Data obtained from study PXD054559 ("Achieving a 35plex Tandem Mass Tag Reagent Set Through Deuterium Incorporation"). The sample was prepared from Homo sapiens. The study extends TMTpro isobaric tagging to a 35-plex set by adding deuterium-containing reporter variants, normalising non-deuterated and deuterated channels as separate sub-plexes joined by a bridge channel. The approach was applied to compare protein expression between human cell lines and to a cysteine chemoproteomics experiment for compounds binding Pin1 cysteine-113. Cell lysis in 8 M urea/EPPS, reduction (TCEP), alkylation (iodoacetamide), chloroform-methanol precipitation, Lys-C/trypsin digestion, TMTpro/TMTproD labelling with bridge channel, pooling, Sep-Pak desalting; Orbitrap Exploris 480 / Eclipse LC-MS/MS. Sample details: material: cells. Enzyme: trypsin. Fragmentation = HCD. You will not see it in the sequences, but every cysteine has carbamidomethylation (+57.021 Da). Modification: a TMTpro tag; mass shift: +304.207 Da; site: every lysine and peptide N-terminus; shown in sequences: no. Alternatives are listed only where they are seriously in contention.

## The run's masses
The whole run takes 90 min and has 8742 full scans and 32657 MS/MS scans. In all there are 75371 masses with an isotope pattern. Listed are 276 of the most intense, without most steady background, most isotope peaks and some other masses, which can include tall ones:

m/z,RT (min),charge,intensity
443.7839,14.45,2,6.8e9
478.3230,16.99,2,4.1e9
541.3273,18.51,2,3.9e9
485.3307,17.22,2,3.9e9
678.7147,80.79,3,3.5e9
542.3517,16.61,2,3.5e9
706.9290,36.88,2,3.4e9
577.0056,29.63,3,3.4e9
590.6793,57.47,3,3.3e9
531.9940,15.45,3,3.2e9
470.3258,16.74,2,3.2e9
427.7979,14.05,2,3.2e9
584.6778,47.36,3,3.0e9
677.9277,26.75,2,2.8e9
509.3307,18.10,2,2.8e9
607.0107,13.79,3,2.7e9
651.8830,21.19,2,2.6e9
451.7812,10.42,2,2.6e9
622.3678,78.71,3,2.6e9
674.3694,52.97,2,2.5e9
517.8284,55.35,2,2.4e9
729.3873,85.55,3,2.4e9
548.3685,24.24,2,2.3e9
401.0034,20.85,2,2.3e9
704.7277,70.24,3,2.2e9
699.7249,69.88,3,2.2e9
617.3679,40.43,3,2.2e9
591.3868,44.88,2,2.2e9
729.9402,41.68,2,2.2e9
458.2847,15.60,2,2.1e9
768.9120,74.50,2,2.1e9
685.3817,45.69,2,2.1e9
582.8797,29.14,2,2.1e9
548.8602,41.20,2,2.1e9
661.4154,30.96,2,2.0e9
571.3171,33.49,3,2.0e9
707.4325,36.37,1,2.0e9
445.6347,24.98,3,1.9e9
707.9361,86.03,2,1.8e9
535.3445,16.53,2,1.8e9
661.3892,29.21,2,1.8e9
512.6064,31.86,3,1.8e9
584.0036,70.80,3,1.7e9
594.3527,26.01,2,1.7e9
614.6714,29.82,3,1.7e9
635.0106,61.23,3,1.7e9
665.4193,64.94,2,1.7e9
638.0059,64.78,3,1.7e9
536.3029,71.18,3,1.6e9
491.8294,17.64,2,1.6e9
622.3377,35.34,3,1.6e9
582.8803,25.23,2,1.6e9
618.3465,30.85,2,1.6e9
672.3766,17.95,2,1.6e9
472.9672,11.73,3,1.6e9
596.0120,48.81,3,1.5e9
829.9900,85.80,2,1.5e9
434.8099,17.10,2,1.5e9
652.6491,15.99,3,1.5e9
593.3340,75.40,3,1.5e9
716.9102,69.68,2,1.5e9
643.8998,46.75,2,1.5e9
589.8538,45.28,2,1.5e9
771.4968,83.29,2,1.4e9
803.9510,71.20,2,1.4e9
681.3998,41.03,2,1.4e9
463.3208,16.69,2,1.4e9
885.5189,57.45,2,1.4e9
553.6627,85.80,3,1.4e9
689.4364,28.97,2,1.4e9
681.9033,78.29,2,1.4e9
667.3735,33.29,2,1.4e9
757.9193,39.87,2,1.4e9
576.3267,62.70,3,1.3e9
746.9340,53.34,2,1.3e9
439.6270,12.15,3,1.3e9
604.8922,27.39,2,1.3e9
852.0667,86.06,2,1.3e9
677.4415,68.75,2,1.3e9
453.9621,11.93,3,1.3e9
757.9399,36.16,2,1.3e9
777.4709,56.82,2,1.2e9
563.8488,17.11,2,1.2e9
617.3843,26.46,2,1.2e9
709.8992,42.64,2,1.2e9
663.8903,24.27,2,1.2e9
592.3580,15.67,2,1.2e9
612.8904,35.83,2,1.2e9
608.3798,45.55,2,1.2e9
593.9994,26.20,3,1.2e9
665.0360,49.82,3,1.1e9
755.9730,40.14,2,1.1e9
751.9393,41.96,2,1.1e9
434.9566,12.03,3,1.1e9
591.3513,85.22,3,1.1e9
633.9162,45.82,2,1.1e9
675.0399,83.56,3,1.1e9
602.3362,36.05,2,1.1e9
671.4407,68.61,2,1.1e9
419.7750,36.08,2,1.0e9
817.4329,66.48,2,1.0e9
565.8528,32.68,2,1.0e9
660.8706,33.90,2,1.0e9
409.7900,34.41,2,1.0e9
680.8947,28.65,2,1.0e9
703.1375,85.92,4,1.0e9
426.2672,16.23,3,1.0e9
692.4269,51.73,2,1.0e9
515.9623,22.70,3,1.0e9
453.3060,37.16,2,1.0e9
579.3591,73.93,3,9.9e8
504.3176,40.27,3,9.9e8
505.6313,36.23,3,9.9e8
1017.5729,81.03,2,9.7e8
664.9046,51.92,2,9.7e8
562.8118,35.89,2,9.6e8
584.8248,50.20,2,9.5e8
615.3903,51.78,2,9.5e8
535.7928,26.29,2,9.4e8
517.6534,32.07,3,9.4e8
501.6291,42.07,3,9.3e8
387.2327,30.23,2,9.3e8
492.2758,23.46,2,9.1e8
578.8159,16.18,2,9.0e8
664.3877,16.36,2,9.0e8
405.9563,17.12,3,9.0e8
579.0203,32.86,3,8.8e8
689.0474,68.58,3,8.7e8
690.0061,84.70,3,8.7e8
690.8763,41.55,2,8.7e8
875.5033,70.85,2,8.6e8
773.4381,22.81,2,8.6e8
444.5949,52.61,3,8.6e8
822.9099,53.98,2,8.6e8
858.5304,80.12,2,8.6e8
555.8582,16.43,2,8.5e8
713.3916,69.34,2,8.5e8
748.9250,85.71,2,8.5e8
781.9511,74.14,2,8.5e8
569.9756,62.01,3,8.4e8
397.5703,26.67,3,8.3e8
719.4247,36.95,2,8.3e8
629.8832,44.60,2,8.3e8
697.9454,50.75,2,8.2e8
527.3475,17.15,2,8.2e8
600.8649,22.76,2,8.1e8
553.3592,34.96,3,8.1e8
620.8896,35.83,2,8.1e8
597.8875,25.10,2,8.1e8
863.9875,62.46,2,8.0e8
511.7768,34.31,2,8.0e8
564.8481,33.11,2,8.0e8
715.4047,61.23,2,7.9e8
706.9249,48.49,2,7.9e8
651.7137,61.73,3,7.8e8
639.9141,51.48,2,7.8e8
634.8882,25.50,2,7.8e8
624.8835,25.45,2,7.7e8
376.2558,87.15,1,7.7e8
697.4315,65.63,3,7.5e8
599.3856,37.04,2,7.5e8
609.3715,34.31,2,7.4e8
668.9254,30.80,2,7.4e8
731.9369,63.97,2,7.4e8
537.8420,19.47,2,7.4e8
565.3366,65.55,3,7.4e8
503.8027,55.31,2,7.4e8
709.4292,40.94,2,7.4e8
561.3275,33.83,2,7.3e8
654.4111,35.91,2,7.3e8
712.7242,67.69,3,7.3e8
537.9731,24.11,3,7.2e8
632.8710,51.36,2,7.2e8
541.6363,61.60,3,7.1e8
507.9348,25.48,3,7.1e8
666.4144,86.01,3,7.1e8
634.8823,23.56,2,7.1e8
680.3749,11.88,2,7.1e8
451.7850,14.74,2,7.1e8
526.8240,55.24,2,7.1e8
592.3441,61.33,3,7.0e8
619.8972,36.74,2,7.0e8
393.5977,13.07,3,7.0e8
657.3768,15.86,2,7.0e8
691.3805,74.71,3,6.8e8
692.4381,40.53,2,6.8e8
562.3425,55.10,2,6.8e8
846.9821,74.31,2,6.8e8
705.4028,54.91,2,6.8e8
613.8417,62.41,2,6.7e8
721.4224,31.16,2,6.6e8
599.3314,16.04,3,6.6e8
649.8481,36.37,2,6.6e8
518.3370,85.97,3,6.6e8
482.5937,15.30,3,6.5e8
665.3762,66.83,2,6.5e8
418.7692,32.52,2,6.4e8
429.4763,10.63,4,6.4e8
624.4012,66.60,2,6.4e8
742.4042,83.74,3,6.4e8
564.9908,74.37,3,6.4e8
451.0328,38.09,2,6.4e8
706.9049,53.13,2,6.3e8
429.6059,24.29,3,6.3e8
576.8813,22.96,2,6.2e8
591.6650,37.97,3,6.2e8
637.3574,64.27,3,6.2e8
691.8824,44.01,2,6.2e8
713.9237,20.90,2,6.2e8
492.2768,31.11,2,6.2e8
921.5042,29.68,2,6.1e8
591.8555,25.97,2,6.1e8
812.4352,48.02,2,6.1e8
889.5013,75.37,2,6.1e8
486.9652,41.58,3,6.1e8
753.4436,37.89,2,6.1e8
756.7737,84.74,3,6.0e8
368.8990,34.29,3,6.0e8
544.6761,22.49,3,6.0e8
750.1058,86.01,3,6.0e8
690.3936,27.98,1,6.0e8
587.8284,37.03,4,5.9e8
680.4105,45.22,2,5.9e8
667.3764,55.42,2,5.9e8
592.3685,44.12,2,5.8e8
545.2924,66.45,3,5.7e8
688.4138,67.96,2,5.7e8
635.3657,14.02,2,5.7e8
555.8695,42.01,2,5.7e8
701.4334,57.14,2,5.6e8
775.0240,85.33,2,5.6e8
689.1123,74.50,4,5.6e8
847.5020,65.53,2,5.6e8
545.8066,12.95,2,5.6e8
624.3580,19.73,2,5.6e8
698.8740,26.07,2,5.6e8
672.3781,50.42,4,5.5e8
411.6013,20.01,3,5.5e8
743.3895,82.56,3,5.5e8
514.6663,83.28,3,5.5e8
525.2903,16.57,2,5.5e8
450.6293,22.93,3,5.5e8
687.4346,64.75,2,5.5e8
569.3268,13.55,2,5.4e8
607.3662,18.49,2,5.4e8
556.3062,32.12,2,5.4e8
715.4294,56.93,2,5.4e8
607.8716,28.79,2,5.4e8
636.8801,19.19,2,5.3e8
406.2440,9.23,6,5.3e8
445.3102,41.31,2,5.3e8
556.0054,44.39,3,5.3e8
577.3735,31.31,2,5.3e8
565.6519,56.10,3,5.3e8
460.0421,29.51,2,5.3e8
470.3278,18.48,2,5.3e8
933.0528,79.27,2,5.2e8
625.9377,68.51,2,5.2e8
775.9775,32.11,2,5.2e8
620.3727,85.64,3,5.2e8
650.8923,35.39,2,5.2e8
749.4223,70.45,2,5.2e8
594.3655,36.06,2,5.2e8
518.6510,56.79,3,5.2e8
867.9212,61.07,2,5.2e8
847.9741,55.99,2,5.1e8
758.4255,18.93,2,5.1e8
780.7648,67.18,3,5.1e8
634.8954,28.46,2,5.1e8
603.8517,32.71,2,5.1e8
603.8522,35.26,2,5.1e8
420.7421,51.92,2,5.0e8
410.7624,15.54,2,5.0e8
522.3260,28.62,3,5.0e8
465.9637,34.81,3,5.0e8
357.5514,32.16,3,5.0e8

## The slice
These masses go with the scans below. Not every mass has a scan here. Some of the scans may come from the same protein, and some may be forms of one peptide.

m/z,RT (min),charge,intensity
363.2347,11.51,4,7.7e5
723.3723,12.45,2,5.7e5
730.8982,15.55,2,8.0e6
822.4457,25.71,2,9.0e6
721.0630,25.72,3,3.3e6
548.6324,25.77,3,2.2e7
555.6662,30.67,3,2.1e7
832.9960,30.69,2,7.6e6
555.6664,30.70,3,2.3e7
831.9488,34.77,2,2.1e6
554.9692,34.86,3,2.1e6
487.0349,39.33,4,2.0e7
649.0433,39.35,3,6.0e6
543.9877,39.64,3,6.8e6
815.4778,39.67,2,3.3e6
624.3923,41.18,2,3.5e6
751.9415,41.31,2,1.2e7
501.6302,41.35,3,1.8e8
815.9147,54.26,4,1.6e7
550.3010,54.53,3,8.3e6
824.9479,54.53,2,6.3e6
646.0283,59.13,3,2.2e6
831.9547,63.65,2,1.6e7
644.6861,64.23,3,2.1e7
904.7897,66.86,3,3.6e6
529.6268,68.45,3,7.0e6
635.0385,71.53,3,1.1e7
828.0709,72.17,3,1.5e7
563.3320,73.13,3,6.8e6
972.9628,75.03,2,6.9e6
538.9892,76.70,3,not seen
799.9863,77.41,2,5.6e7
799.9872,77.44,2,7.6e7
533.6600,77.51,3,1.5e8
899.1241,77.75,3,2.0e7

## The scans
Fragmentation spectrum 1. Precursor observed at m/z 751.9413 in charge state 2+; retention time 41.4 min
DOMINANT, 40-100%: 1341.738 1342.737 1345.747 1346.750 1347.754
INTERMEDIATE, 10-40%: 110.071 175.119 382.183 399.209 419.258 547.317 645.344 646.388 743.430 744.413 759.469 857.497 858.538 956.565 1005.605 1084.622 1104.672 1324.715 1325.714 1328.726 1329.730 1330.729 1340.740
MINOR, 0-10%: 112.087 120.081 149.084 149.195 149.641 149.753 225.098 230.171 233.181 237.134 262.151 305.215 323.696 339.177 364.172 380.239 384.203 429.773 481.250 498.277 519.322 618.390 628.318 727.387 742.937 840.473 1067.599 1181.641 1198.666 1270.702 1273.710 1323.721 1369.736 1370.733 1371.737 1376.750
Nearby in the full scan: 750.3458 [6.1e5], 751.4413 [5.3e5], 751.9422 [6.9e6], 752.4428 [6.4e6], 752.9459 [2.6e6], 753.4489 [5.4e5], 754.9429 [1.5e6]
Call: NQVLVFVHSR
Chance of being right: 99%
Peak assignments: 110.071 = imm H, 112.087 = imm R-NH3, 120.081 = imm F, 175.119 = y1, 262.151 = y2, 305.215 = tag ion, 382.183 = y3-NH3, 384.203 = internal-FVH, 399.209 = y3, 419.258 = b1, 481.250 = y4-NH3, 498.277 = y4, 519.322 = a2, 547.317 = b2, 618.390 = a3, 628.318 = y5-NH3, 645.344 = y5, 646.388 = b3, 727.387 = y6-NH3, 742.937 = prec-H2O++, 743.430 = prec-NH3++, 744.413 = y6, 759.469 = b4, 840.473 = y7-NH3, 857.497 = y7, 858.538 = b5, 956.565 = y8, 1005.605 = b6, 1067.599 = y9-NH3, 1084.622 = y9, 1104.672 = b7

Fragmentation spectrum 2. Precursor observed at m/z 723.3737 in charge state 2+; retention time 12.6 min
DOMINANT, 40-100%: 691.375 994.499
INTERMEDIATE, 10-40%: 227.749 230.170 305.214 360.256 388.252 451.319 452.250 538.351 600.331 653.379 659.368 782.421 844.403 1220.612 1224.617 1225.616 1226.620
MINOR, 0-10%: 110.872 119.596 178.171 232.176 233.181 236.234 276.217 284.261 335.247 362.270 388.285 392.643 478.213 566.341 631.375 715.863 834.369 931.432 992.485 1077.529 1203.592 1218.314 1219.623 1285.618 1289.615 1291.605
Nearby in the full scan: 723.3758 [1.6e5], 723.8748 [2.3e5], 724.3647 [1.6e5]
Call: M[Oxidation]PDEDSK
Chance of being right: 99%
Peak assignments: 305.214 = tag ion, 451.319 = y1, 452.250 = b1, 538.351 = y2, 600.331 = b3-CH4SO, 653.379 = y3, 691.375 = prec-CH4SO++, 782.421 = y4, 844.403 = b5-CH4SO, 931.432 = b6-CH4SO, 994.499 = y6

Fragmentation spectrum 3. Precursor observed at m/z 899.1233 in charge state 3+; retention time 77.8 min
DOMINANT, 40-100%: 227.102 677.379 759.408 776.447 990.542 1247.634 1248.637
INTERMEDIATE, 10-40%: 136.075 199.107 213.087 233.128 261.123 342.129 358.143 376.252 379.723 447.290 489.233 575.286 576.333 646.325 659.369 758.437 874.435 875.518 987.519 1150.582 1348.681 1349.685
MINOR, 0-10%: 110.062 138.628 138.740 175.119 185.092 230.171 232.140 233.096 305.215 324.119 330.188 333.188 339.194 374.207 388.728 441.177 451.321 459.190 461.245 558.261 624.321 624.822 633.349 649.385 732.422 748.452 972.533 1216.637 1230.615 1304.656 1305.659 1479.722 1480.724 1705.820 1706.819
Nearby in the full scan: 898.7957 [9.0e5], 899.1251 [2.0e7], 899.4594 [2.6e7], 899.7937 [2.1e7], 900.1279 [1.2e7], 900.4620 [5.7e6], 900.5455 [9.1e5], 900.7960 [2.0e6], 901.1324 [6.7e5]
Call: AAETVVDPEMTPYLDIANQTGR
Chance of being right: 99%
Peak assignments: 136.075 = imm Y, 175.119 = y1, 185.092 = internal-DP-CO, 199.107 = internal-TP, 213.087 = internal-DP, 227.102 = internal-PE, 232.140 = y2, 233.096 = internal-MT, 233.128 = internal-PY-CO, 261.123 = internal-PY, 305.215 = tag ion, 324.119 = internal-DPE-H2O, 333.188 = y3, 342.129 = internal-DPE, 358.143 = internal-PEM, 374.207 = internal-PYL, 376.252 = b1, 447.290 = b2, 459.190 = internal-PEMT, 461.245 = y4, 489.233 = internal-PYLD, 558.261 = y5-NH3, 575.286 = y5, 576.333 = b3, 624.321 = y11++, 624.822 = y11++ 13C, 646.325 = y6, 649.385 = a4, 659.369 = b4-H2O, 677.379 = b4, 748.452 = a5, 758.437 = b5-H2O, 759.408 = y7, 776.447 = b5, 874.435 = y8, 875.518 = b6, 972.533 = b7-H2O, 987.519 = y9, 990.542 = b7, 1150.582 = y10, 1216.637 = b9, 1230.615 = y11-NH3, 1247.634 = y11, 1248.637 = y11 13C, 1348.681 = y12, 1349.685 = y12 13C, 1479.722 = y13, 1480.724 = y13 13C, 1705.820 = y15

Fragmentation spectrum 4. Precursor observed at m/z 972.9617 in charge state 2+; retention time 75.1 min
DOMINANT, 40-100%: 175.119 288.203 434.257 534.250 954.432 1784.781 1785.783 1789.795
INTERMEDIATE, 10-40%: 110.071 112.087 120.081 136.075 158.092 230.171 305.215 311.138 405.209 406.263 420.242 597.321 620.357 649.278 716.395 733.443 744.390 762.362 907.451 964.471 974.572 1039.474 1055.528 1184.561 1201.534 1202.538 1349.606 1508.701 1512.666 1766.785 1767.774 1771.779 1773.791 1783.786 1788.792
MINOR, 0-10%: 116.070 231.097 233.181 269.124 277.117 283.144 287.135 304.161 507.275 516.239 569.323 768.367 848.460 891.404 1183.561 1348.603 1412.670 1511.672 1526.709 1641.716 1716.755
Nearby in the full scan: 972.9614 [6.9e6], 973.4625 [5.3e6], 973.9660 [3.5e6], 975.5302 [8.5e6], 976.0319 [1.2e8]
Call: EYFYFELDETER
Chance of being right: 99%
Peak assignments: 112.087 = imm R-NH3, 120.081 = imm F, 136.075 = imm Y, 158.092 = y1-NH3, 175.119 = y1, 287.135 = y2-NH3, 304.161 = y2, 305.215 = tag ion, 405.209 = y3, 406.263 = a1, 434.257 = b1, 516.239 = y4-H2O, 534.250 = y4, 569.323 = a2, 597.321 = b2, 649.278 = y5, 716.395 = a3, 744.390 = b3, 762.362 = y6, 891.404 = y7, 907.451 = b4, 1183.561 = b6, 1201.534 = y9, 1202.538 = y9 13C, 1348.603 = y10, 1511.672 = y11

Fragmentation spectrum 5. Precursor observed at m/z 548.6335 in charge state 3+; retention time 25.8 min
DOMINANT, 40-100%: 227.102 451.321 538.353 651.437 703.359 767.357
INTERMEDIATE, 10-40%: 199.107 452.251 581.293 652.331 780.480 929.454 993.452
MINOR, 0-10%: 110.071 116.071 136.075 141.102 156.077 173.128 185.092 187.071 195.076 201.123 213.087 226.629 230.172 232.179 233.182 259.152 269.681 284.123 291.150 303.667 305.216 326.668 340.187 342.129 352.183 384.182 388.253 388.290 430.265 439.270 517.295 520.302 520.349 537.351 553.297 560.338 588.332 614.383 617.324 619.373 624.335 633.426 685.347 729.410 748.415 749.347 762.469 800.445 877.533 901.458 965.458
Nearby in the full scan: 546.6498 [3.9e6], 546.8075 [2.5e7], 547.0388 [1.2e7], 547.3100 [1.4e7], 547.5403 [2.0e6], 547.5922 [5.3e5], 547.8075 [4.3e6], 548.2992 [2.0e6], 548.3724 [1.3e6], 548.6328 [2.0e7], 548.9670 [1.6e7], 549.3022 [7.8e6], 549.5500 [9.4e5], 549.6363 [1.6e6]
Call: M[Oxidation]EADPELSK
Chance of being right: 99%
Peak assignments: 173.128 = internal-LS-CO, 185.092 = internal-DP-CO, 187.071 = internal-AD, 199.107 = internal-PE-CO, 201.123 = internal-LS, 213.087 = internal-DP, 227.102 = internal-PE, 269.681 = y2++, 284.123 = internal-ADP, 305.216 = tag ion, 340.187 = internal-PEL, 342.129 = internal-DPE, 430.265 = y5-H2O++, 439.270 = y5++, 451.321 = y1, 452.251 = b1, 517.295 = b2-CH4SO, 538.353 = y2, 553.297 = a2, 581.293 = b2, 588.332 = b3-CH4SO, 624.335 = a3, 633.426 = y3-H2O, 651.437 = y3, 652.331 = b3, 703.359 = b4-CH4SO, 749.347 = b4-H2O, 762.469 = y4-H2O, 767.357 = b4, 780.480 = y4, 877.533 = y5, 929.454 = b6-CH4SO, 965.458 = a6, 993.452 = b6

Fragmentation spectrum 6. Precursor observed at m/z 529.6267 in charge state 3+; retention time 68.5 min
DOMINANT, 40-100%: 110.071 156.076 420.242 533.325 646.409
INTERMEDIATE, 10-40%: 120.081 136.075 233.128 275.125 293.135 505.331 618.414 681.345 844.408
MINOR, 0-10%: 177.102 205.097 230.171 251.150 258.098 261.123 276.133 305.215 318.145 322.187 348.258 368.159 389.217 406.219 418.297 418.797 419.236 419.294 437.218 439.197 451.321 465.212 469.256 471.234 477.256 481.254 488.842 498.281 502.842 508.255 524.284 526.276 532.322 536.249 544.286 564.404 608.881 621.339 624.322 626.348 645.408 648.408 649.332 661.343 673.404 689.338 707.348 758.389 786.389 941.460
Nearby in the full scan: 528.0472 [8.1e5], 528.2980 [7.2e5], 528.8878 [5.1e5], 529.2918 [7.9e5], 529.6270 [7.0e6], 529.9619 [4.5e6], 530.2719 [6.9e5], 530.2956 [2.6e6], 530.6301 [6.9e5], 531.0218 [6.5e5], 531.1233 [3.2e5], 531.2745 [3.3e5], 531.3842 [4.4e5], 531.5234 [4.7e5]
Call: DLLPYGFAIHH
Chance of being right: 99%
Peak assignments: 110.071 = imm H, 120.081 = imm F, 136.075 = imm Y, 156.076 = y1, 177.102 = internal-GF-CO, 205.097 = internal-GF, 233.128 = internal-PY-CO, 251.150 = internal-IH, 261.123 = internal-PY, 275.125 = y2-H2O, 276.133 = internal-GFA, 293.135 = y2, 305.215 = tag ion, 318.145 = internal-PYG, 322.187 = internal-AIH, 368.159 = internal-YGF, 389.217 = internal-GFAI, 406.219 = y3, 420.242 = b1, 439.197 = internal-YGFA, 465.212 = internal-PYGF, 469.256 = internal-FAIH, 471.234 = y8++, 477.256 = y4, 505.331 = a2, 533.325 = b2, 536.249 = internal-PYGFA, 618.414 = a3, 624.322 = y5, 646.409 = b3, 649.332 = internal-PYGFAI, 681.345 = y6, 844.408 = y7, 941.460 = y8

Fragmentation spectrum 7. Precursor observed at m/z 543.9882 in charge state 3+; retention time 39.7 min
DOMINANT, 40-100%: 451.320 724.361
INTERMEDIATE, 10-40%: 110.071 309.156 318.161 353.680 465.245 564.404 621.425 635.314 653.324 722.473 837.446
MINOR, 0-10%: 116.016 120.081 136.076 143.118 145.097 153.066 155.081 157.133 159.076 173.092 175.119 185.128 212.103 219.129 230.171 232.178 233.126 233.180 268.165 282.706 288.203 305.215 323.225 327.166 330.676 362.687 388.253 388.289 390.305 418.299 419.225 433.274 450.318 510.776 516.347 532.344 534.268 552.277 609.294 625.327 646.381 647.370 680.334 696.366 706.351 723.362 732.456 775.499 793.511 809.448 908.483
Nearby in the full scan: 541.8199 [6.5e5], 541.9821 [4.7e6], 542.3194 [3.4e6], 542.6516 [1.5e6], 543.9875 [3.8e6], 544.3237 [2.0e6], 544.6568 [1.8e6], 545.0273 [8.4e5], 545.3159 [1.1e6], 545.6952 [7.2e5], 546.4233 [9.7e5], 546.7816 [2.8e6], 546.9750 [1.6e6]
Call: CSTAIATGLK
Chance of being right: 99%
Peak assignments: 145.097 = internal-TA-CO, 155.081 = internal-TA-H2O, 157.133 = internal-AI-CO, 159.076 = internal-TG, 173.092 = internal-TA, 185.128 = internal-AI, 282.706 = y2++, 305.215 = tag ion, 388.253 = y5-H2O++, 451.320 = y1, 465.245 = b1, 534.268 = b2-H2O, 552.277 = b2, 564.404 = y2, 621.425 = y3, 625.327 = a3, 635.314 = b3-H2O, 653.324 = b3, 696.366 = a4, 706.351 = b4-H2O, 722.473 = y4, 724.361 = b4, 775.499 = y5-H2O, 793.511 = y5, 809.448 = a5, 837.446 = b5, 908.483 = b6

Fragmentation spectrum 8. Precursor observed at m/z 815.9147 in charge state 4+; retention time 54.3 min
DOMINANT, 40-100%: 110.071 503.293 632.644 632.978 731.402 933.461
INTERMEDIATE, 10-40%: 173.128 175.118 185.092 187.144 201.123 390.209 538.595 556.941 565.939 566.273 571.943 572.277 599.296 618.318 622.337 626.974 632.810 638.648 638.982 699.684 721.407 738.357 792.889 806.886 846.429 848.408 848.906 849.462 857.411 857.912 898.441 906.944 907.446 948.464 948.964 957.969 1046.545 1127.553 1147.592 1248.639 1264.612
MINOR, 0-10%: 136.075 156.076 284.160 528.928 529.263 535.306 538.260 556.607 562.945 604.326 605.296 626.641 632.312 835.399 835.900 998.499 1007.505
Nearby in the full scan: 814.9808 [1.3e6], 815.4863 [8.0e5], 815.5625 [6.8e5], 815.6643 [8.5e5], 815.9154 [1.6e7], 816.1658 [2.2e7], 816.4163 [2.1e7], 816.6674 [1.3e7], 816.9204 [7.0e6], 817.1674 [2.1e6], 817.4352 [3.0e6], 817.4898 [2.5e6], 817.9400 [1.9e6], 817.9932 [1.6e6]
Call: TESVQYDHPNHTVTVTTISDLDLSGAR
Chance of being right: 99%
Peak assignments: 110.071 = imm H, 136.075 = imm Y, 173.128 = internal-TV-CO, 175.118 = y1, 201.123 = internal-TV, 390.209 = y4, 503.293 = y5, 535.306 = b2, 538.260 = b11+++, 538.595 = b11+++ 13C, 571.943 = b12+++, 572.277 = b12+++ 13C, 604.326 = b3-H2O, 618.318 = y6, 622.337 = b3, 632.810 = b8++, 638.648 = b14+++, 638.982 = b14+++ 13C, 721.407 = b4, 731.402 = y7, 738.357 = b10++, 806.886 = b11++, 846.429 = y8, 848.408 = b12-H2O++, 848.906 = b12-H2O++ 13C, 849.462 = b5, 857.411 = b12++, 857.912 = b12++ 13C, 906.944 = b13++, 907.446 = b13++ 13C, 933.461 = y9, 948.464 = b14-H2O++, 948.964 = b14-H2O++ 13C, 1046.545 = y10, 1127.553 = b7, 1147.592 = y11, 1248.639 = y12, 1264.612 = b8

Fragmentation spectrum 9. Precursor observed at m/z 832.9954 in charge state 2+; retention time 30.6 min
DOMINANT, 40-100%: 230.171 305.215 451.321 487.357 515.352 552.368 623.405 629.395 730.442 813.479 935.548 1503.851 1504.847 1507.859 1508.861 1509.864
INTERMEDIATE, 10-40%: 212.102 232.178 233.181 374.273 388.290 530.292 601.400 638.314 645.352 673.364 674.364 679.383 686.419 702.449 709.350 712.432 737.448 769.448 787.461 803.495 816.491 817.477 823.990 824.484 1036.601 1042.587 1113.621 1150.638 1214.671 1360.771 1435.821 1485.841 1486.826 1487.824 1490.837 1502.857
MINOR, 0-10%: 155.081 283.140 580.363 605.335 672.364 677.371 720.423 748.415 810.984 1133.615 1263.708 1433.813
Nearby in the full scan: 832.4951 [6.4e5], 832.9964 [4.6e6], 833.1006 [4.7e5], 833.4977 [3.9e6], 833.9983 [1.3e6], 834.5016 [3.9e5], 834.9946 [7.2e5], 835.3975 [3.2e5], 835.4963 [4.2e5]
Call: PLNTTPNATK
Chance of being right: 99%
Peak assignments: 212.102 = internal-PN, 283.140 = internal-PNA, 305.215 = tag ion, 374.273 = a1, 451.321 = y1, 487.357 = a2, 515.352 = b2, 552.368 = y2, 601.400 = a3, 623.405 = y3, 629.395 = b3, 702.449 = a4, 712.432 = b4-H2O, 720.423 = y4-NH3, 730.442 = b4, 737.448 = y4, 813.479 = b5-H2O, 816.491 = y5-H2O, 817.477 = y5-NH3, 823.990 = prec-H2O++, 824.484 = prec-NH3++, 935.548 = y6, 1036.601 = y7, 1042.587 = b7, 1113.621 = b8, 1133.615 = y8-NH3, 1150.638 = y8, 1214.671 = b9

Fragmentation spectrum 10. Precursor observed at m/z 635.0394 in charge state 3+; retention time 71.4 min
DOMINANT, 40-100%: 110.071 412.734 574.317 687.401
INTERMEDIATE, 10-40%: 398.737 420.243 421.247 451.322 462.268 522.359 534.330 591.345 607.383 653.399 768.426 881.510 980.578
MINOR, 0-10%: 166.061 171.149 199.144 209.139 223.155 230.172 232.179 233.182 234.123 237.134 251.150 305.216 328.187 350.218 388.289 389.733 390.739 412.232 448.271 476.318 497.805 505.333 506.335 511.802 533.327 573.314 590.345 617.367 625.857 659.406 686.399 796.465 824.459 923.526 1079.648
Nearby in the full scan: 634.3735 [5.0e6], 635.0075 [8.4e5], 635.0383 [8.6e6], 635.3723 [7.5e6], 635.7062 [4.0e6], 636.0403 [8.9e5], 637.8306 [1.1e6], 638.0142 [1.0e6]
Call: PGDLHVVLDMAK
Chance of being right: 99%
Peak assignments: 110.071 = imm H, 171.149 = internal-VV-CO, 199.144 = internal-VV, 209.139 = internal-HV-CO, 223.155 = internal-LH-CO, 237.134 = internal-HV, 251.150 = internal-LH, 305.216 = tag ion, 328.187 = internal-VLD, 350.218 = internal-LHV, 412.734 = b5++, 451.322 = y1, 462.268 = b6++, 505.333 = y2-NH3, 511.802 = b7++, 522.359 = y2, 574.317 = b3, 625.857 = b9++, 653.399 = y3, 659.406 = a4, 687.401 = b4, 768.426 = y4, 796.465 = a5, 824.459 = b5, 881.510 = y5, 923.526 = b6, 980.578 = y6, 1079.648 = y7

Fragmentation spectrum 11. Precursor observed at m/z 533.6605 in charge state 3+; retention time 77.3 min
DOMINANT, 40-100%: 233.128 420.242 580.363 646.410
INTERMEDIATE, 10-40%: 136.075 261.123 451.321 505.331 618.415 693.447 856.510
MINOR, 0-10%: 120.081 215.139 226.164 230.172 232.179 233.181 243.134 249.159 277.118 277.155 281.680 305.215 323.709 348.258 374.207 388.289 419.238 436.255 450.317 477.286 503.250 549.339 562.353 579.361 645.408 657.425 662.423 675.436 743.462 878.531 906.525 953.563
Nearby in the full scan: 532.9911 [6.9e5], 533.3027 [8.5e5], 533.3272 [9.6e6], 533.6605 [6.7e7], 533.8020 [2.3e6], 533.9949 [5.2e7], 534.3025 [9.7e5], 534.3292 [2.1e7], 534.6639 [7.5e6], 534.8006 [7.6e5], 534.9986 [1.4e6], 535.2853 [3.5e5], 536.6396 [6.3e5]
Call: DLIPYLEK
Chance of being right: 99%
Peak assignments: 136.075 = imm Y, 215.139 = internal-LE-CO, 226.164 = y1++, 233.128 = internal-PY-CO, 243.134 = internal-LE, 249.159 = internal-YL-CO, 261.123 = internal-PY, 277.155 = internal-YL, 281.680 = y2-H2O++, 305.215 = tag ion, 374.207 = internal-IPY, 420.242 = b1, 451.321 = y1, 477.286 = y5++, 503.250 = internal-PYLE, 505.331 = a2, 562.353 = y2-H2O, 580.363 = y2, 618.415 = a3, 646.410 = b3, 675.436 = y3-H2O, 693.447 = y3, 743.462 = b4, 856.510 = y4, 878.531 = a5, 906.525 = b5, 953.563 = y5

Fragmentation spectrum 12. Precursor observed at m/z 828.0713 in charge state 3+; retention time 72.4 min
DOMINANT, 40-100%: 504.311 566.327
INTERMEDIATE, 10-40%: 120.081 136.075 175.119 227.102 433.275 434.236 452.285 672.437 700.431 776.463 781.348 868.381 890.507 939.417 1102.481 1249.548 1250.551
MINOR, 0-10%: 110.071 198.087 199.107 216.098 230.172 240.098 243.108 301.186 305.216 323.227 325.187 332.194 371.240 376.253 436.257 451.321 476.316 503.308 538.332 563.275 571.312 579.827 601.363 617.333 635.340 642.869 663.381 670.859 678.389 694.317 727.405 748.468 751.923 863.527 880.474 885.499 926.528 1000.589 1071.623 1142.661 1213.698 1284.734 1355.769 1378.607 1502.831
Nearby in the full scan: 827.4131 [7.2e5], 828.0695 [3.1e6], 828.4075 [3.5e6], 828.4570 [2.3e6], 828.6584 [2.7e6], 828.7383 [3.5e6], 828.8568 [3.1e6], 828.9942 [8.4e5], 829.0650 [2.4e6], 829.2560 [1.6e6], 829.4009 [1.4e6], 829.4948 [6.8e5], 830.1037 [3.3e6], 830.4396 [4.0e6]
Call: FNPLNTNQFYASSMEGTTR
Chance of being right: 99%
Peak assignments: 120.081 = imm F, 136.075 = imm Y, 175.119 = y1, 198.087 = internal-NT-H2O, 216.098 = internal-NT, 243.108 = internal-NQ, 305.216 = tag ion, 325.187 = internal-NPL, 434.236 = y4, 452.285 = b1, 538.332 = a2, 563.275 = y5, 566.327 = b2, 663.381 = b3, 694.317 = y6, 748.468 = a4, 776.463 = b4, 781.348 = y7, 868.381 = y8, 890.507 = b5, 939.417 = y9, 1102.481 = y10, 1249.548 = y11, 1250.551 = y11 13C

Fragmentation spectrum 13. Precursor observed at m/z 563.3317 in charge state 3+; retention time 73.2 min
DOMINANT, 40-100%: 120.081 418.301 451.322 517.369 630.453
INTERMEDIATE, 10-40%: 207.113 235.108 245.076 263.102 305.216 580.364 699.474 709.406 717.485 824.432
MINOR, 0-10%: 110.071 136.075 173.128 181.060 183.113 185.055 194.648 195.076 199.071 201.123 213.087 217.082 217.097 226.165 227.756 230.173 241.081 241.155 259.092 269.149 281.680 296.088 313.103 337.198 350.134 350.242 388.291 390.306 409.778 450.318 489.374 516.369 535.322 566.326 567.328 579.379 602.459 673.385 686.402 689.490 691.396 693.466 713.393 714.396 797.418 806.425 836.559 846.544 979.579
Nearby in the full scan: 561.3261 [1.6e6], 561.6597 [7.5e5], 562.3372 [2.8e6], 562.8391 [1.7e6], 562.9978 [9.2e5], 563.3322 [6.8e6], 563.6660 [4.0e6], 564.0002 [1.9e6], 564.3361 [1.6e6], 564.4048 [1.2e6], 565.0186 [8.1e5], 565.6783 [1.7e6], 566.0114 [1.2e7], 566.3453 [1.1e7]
Call: LVLSFDEEK
Chance of being right: 99%
Peak assignments: 120.081 = imm F, 173.128 = internal-LS-CO, 183.113 = internal-LS-H2O, 201.123 = internal-LS, 207.113 = internal-SF-CO, 217.082 = internal-DE-CO, 217.097 = internal-SF-H2O, 226.165 = y1++, 235.108 = internal-SF, 241.081 = internal-EE-H2O, 245.076 = internal-DE, 259.092 = internal-EE, 263.102 = internal-FD, 281.680 = y2-H2O++, 305.216 = tag ion, 350.134 = internal-SFD, 390.306 = a1, 418.301 = b1, 451.322 = y1, 489.374 = a2, 517.369 = b2, 580.364 = y2, 602.459 = a3, 630.453 = b3, 689.490 = a4, 691.396 = y3-H2O, 699.474 = b4-H2O, 709.406 = y3, 717.485 = b4, 806.425 = y4-H2O, 824.432 = y4, 846.544 = b5-H2O, 979.579 = b6

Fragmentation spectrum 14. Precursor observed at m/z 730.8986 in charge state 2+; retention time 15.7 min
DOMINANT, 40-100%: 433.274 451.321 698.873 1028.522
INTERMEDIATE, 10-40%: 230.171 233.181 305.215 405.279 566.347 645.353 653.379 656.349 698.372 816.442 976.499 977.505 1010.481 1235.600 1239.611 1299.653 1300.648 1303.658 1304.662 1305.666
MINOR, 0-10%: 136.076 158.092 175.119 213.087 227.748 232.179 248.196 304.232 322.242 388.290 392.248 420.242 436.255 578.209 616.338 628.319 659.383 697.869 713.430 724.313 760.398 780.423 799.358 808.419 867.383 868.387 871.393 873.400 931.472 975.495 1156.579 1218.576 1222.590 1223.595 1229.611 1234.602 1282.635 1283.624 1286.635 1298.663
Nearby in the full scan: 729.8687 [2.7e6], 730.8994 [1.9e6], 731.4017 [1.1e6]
Call: QPDYSDK
Chance of being right: 99%
Peak assignments: 136.076 = imm Y, 213.087 = internal-PD, 305.215 = tag ion, 405.279 = a1, 433.274 = b1, 451.321 = y1, 566.347 = y2, 578.209 = internal-PDYSD, 645.353 = b3, 653.379 = y3, 780.423 = a4, 808.419 = b4, 816.442 = y4, 931.472 = y5, 1010.481 = b6, 1028.522 = y6

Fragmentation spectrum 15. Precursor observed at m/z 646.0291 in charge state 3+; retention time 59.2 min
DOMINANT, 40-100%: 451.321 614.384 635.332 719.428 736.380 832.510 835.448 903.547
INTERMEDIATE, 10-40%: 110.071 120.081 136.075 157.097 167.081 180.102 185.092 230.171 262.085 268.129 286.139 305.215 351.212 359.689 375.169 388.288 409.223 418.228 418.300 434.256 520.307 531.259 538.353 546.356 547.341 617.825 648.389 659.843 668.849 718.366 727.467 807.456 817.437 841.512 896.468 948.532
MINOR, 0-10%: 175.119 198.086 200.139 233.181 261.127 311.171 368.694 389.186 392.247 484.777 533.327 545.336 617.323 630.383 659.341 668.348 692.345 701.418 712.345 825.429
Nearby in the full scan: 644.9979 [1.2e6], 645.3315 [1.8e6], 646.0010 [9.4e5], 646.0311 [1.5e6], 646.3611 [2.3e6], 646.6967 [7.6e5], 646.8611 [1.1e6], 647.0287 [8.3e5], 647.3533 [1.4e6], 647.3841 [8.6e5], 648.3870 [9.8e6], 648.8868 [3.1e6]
Call: SQDTVLM[Oxidation]NLYK
Chance of being right: 99%
Peak assignments: 136.075 = imm Y, 261.127 = internal-LM[Oxidation], 262.085 = internal-M[Oxidation]N, 305.215 = tag ion, 375.169 = internal-LM[Oxidation]N, 392.247 = b1, 451.321 = y1, 520.307 = b2, 614.384 = y2, 617.323 = b3-H2O, 635.332 = b3, 718.366 = b4-H2O, 727.467 = y3, 736.380 = b4, 807.456 = a5, 817.437 = b5-H2O, 835.448 = b5, 841.512 = y4, 948.532 = b6

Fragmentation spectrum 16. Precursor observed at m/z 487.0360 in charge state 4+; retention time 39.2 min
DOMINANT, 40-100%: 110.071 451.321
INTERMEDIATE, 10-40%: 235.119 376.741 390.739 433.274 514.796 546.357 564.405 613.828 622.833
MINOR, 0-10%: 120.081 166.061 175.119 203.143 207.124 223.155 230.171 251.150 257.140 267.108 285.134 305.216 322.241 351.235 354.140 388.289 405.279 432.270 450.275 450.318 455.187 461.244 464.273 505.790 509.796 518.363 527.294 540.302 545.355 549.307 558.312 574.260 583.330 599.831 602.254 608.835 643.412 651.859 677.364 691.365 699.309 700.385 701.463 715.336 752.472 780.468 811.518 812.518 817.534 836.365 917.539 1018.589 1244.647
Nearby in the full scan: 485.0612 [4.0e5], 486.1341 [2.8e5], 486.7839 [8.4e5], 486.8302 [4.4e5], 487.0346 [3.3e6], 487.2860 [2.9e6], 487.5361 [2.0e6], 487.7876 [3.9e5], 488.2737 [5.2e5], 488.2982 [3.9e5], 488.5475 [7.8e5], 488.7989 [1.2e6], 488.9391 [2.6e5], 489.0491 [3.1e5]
Call: QLPHFTSEHIK
Chance of being right: 99%
Peak assignments: 110.071 = imm H, 120.081 = imm F, 207.124 = internal-PH-CO, 223.155 = internal-HI-CO, 235.119 = internal-PH, 251.150 = internal-HI, 257.140 = internal-HF-CO, 267.108 = internal-EH, 285.134 = internal-HF, 305.216 = tag ion, 351.235 = y3++, 354.140 = internal-SEH, 390.739 = b4++, 405.279 = a1, 433.274 = b1, 451.321 = y1, 455.187 = internal-TSEH, 461.244 = b9+++, 464.273 = b5++, 505.790 = b6-H2O++, 509.796 = y6++, 514.796 = b6++, 518.363 = a2, 546.357 = b2, 549.307 = b7-H2O++, 558.312 = b7++, 564.405 = y2, 583.330 = y7++, 613.828 = b8-H2O++, 622.833 = b8++, 643.412 = b3, 651.859 = y8++, 691.365 = b9++, 699.309 = internal-PHFTSE, 700.385 = y9++, 701.463 = y3, 752.472 = a4, 780.468 = b4, 917.539 = y5, 1018.589 = y6

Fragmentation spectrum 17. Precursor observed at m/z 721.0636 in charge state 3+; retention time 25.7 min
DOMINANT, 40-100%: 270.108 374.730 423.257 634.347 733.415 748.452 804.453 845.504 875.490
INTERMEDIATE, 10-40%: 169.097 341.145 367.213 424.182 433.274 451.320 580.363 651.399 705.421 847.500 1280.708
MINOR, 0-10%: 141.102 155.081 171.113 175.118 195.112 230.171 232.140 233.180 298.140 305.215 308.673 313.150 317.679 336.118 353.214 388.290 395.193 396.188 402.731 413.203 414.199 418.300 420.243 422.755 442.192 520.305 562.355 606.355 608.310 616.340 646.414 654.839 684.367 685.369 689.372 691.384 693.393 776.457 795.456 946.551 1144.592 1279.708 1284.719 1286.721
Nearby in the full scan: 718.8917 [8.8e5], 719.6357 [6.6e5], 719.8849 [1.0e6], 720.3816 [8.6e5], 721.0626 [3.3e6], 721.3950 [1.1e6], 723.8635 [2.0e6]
Call: QSNVAAPGDATPPAEK
Chance of being right: 99%
Peak assignments: 141.102 = internal-AP-CO, 155.081 = internal-PG, 169.097 = internal-AP, 171.113 = internal-VA, 195.112 = internal-PP, 270.108 = internal-PGD, 298.140 = internal-PAE, 305.215 = tag ion, 341.145 = internal-APGD, 374.730 = y4++, 395.193 = internal-PPAE, 423.257 = y5++, 433.274 = b1, 442.192 = internal-PGDAT, 451.320 = y1, 520.305 = b2, 562.355 = y2-H2O, 580.363 = y2, 606.355 = a3, 616.340 = b3-H2O, 634.347 = b3, 651.399 = y3, 705.421 = a4, 733.415 = b4, 748.452 = y4, 776.457 = a5, 804.453 = b5, 845.504 = y5, 847.500 = a6, 875.490 = b6, 946.551 = y6, 1144.592 = b9

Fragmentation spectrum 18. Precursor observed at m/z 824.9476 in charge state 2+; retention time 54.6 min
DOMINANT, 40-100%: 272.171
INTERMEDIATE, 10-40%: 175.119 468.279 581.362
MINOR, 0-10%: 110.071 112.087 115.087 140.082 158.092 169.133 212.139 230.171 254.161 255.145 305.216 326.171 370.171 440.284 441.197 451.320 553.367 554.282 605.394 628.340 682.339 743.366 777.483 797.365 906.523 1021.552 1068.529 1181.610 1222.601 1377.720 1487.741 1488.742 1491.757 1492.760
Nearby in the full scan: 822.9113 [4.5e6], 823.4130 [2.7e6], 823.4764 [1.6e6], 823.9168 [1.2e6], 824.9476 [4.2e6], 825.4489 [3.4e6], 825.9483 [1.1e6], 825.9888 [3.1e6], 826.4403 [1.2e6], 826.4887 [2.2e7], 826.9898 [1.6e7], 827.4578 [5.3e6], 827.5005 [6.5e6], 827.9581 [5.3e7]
Call: YIPVEDLQDPR
Chance of being right: 99%
Peak assignments: 112.087 = imm R-NH3, 158.092 = y1-NH3, 175.119 = y1, 254.161 = y2-H2O, 255.145 = y2-NH3, 272.171 = y2, 305.216 = tag ion, 326.171 = internal-PVE, 370.171 = y3-NH3, 440.284 = a1, 441.197 = internal-PVED, 468.279 = b1, 553.367 = a2, 554.282 = internal-PVEDL, 581.362 = b2, 628.340 = y5, 682.339 = internal-PVEDLQ, 743.366 = y6, 777.483 = b4, 906.523 = b5, 1021.552 = b6, 1068.529 = y9, 1181.610 = y10, 1377.720 = b9

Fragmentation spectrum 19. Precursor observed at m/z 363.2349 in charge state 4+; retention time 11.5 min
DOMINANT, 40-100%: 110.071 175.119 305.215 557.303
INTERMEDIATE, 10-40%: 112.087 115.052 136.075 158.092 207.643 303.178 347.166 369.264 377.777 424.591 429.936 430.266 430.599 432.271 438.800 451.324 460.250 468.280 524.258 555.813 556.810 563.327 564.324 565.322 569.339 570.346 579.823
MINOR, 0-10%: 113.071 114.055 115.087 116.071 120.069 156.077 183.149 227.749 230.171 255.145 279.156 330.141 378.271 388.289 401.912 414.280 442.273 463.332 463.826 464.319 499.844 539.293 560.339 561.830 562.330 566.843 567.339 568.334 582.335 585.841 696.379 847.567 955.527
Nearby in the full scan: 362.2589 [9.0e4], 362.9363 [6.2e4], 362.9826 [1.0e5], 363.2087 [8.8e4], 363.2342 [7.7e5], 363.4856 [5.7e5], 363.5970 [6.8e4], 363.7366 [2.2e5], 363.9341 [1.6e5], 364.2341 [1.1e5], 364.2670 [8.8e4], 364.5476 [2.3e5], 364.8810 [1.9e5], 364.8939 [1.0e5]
Call: KRPLGDR
Chance of being right: 90%
Peak assignments: 112.087 = imm R-NH3, 158.092 = y1-NH3, 175.119 = y1, 279.156 = y5++, 305.215 = tag ion, 330.141 = y3-NH3, 347.166 = y3, 369.264 = b1++, 438.800 = b2-NH3++, 460.250 = y4, 539.293 = y5-H2O, 557.303 = y5, 696.379 = y6-NH3

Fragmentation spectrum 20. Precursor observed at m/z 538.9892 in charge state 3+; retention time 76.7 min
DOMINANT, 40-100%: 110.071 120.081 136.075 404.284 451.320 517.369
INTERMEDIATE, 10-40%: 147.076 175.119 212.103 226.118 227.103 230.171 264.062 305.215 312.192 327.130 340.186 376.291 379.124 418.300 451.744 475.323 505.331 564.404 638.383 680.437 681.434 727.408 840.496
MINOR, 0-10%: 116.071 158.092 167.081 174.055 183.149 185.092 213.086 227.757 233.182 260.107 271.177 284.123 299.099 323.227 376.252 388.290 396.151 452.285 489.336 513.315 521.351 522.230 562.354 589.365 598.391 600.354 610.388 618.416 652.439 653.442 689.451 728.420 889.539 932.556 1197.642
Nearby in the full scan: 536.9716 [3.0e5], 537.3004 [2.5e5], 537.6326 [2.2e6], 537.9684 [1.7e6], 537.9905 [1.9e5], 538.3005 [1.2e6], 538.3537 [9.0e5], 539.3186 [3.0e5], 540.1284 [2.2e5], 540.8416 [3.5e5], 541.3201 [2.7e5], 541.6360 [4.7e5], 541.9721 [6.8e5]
Call: not identified

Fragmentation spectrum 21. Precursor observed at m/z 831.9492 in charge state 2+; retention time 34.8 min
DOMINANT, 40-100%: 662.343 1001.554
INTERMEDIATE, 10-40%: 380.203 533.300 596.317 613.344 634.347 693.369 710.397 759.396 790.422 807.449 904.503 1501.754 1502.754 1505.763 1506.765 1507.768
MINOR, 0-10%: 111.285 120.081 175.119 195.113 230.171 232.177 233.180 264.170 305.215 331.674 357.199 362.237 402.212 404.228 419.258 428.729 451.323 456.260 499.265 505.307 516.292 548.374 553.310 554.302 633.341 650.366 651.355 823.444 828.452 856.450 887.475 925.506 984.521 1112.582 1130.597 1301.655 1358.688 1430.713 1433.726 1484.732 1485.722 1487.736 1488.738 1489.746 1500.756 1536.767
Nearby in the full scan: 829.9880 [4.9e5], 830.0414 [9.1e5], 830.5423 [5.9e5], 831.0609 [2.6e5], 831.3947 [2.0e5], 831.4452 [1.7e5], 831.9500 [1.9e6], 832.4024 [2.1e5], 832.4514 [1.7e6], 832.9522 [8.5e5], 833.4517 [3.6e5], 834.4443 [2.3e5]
Call: GGNEPPPPPPPFR
Chance of being right: 99%
Peak assignments: 120.081 = imm F, 175.119 = y1, 195.113 = internal-PP, 305.215 = tag ion, 362.237 = b1, 402.212 = y3-NH3, 404.228 = y7++, 419.258 = b2, 499.265 = y4-NH3, 505.307 = a3, 516.292 = y4, 533.300 = b3, 596.317 = y5-NH3, 613.344 = y5, 633.341 = internal-PPPPPF, 634.347 = a4, 662.343 = b4, 693.369 = y6-NH3, 710.397 = y6, 759.396 = b5, 790.422 = y7-NH3, 807.449 = y7, 828.452 = a6, 856.450 = b6, 887.475 = y8-NH3, 904.503 = y8, 984.521 = y9-NH3, 1001.554 = y9, 1112.582 = y10-H2O, 1130.597 = y10, 1301.655 = y12

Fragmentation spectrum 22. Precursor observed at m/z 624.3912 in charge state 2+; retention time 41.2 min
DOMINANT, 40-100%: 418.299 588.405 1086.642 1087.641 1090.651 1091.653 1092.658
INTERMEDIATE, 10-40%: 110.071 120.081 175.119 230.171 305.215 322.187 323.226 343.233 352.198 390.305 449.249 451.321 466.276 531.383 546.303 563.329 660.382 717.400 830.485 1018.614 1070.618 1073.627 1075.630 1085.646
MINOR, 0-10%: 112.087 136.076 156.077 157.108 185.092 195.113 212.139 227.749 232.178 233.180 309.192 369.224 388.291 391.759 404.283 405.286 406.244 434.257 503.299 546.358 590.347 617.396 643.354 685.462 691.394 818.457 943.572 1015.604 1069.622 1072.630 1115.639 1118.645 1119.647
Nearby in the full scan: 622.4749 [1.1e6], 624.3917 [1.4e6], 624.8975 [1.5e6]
Call: LLGPPPPPR
Chance of being right: 99%
Peak assignments: 112.087 = imm R-NH3, 157.108 = y1-H2O, 175.119 = y1, 305.215 = tag ion, 352.198 = y3-NH3, 369.224 = y3, 390.305 = a1, 418.299 = b1, 449.249 = y4-NH3, 466.276 = y4, 531.383 = b2, 546.303 = y5-NH3, 563.329 = y5, 588.405 = b3, 643.354 = y6-NH3, 660.382 = y6, 685.462 = b4, 717.400 = y7, 830.485 = y8

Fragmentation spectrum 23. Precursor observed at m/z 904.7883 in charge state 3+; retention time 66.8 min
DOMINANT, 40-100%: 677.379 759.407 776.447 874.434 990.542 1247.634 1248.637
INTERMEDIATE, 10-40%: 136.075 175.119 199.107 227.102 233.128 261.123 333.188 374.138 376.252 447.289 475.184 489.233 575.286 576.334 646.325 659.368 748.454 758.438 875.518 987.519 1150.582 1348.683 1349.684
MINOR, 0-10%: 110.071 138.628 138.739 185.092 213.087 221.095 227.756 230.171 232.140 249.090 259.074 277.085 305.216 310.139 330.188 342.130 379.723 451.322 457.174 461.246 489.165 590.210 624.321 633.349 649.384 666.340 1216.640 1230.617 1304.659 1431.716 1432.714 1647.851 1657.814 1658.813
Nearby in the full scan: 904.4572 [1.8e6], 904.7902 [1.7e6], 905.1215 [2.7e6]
Call: AAETVVDPEM[Oxidation]TPYLDIANQTGR isolated at M+1
Chance of being right: 99%
Peak assignments: 136.075 = imm Y, 175.119 = y1, 185.092 = internal-DP-CO, 199.107 = internal-TP, 213.087 = internal-DP, 221.095 = internal-M[Oxidation]T-CO, 227.102 = internal-PE, 232.140 = y2, 233.128 = internal-PY-CO, 249.090 = internal-M[Oxidation]T, 259.074 = internal-EM[Oxidation]-H2O, 261.123 = internal-PY, 277.085 = internal-EM[Oxidation], 305.216 = tag ion, 333.188 = y3, 342.130 = internal-DPE, 374.138 = internal-PEM[Oxidation], 376.252 = b1, 447.289 = b2, 461.246 = y4, 475.184 = internal-PEM[Oxidation]T, 489.165 = internal-DPEM[Oxidation], 489.233 = internal-PYLD, 575.286 = y5, 576.334 = b3, 624.321 = y11++, 646.325 = y6, 649.384 = a4, 659.368 = b4-H2O, 677.379 = b4, 748.454 = a5, 758.438 = b5-H2O, 759.407 = y7, 776.447 = b5, 874.434 = y8, 875.518 = b6, 987.519 = y9, 990.542 = b7, 1150.582 = y10, 1216.640 = b9, 1230.617 = y11-NH3, 1247.634 = y11, 1248.637 = y11 13C, 1348.683 = y12, 1349.684 = y12 13C, 1431.716 = y13-CH4SO, 1432.714 = y13-CH4SO 13C, 1657.814 = y15-CH4SO, 1658.813 = y15-CH4SO 13C

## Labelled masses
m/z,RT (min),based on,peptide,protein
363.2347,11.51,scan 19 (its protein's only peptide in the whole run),KRPLGDR,SAV1 (rests on one peptide)
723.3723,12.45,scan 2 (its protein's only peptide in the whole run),M[Oxidation]PDEDSK,FSD1 (rests on one peptide)
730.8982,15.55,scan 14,QPDYSDK,PPP1R10
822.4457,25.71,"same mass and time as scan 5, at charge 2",M[Oxidation]EADPELSK,SNRNP200
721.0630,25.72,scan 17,QSNVAAPGDATPPAEK,PPP1R10
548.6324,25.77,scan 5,M[Oxidation]EADPELSK,SNRNP200
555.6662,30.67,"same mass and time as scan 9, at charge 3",PLNTTPNATK,PPP1R10
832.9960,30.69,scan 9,PLNTTPNATK,PPP1R10
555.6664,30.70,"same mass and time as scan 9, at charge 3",PLNTTPNATK,PPP1R10
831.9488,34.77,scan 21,GGNEPPPPPPPFR,PPP1R10
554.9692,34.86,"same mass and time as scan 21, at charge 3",GGNEPPPPPPPFR,PPP1R10
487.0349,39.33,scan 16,QLPHFTSEHIK,SNRNP200
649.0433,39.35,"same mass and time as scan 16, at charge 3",QLPHFTSEHIK,SNRNP200
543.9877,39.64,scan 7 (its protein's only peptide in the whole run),CSTAIATGLK,KIFC1 (rests on one peptide)
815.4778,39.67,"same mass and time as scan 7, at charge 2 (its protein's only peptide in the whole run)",CSTAIATGLK,KIFC1 (rests on one peptide)
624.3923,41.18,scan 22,LLGPPPPPR,PPP1R10
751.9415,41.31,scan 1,NQVLVFVHSR,SNRNP200
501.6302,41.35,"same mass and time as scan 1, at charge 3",NQVLVFVHSR,SNRNP200
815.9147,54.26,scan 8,TESVQYDHPNHTVTVTTISDLDLSGAR,NOL12
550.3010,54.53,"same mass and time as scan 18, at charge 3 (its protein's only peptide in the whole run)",YIPVEDLQDPR,SETD1A (rests on one peptide)
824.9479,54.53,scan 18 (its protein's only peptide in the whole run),YIPVEDLQDPR,SETD1A (rests on one peptide)
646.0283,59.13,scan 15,SQDTVLM[Oxidation]NLYK,TSR1
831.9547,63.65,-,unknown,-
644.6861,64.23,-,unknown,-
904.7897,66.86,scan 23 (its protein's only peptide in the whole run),AAETVVDPEM[Oxidation]TPYLDIANQTGR isolated at M+1,NUB1 (rests on one peptide)
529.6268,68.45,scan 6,DLLPYGFAIHH,SNRNP200
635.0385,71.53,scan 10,PGDLHVVLDMAK,TSR1
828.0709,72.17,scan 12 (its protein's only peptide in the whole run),FNPLNTNQFYASSMEGTTR,DDB2 (rests on one peptide)
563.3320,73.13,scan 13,LVLSFDEEK,NOL12
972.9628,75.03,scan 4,EYFYFELDETER,PPP1R10
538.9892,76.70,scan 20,unknown,-
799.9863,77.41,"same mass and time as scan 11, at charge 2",DLIPYLEK,SNRNP200
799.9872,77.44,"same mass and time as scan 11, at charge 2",DLIPYLEK,SNRNP200
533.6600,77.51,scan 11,DLIPYLEK,SNRNP200
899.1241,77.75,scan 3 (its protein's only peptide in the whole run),AAETVVDPEMTPYLDIANQTGR,NUB1 (rests on one peptide)

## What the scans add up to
- Scans 1, 5, 6, 11 and 16: 5 peptides of U5 small nuclear ribonucleoprotein 200 kDa helicase (SNRNP200, O75643). These scans cover residues 350-358, 719-728, 776-786, 1596-1603 and 1962-1972 of its 2136 residues.
- Scans 4, 9, 14, 17, 21 and 22: 6 peptides of Serine/threonine-protein phosphatase 1 regulatory subunit 10 (PPP1R10, Q96QC0). These scans cover residues 246-261, 265-274, 409-420, 603-609, 666-674 and 711-723 of its 940 residues.
- Scans 8 and 13: 2 peptides of Nucleolar protein 12 (NOL12, Q9UGY1). These scans cover residues 18-26 and 93-119 of its 213 residues.
- Scans 10 and 15: 2 peptides of Pre-rRNA-processing protein TSR1 homolog (TSR1, Q2NL82). These scans cover residues 140-151 and 761-771 of its 804 residues.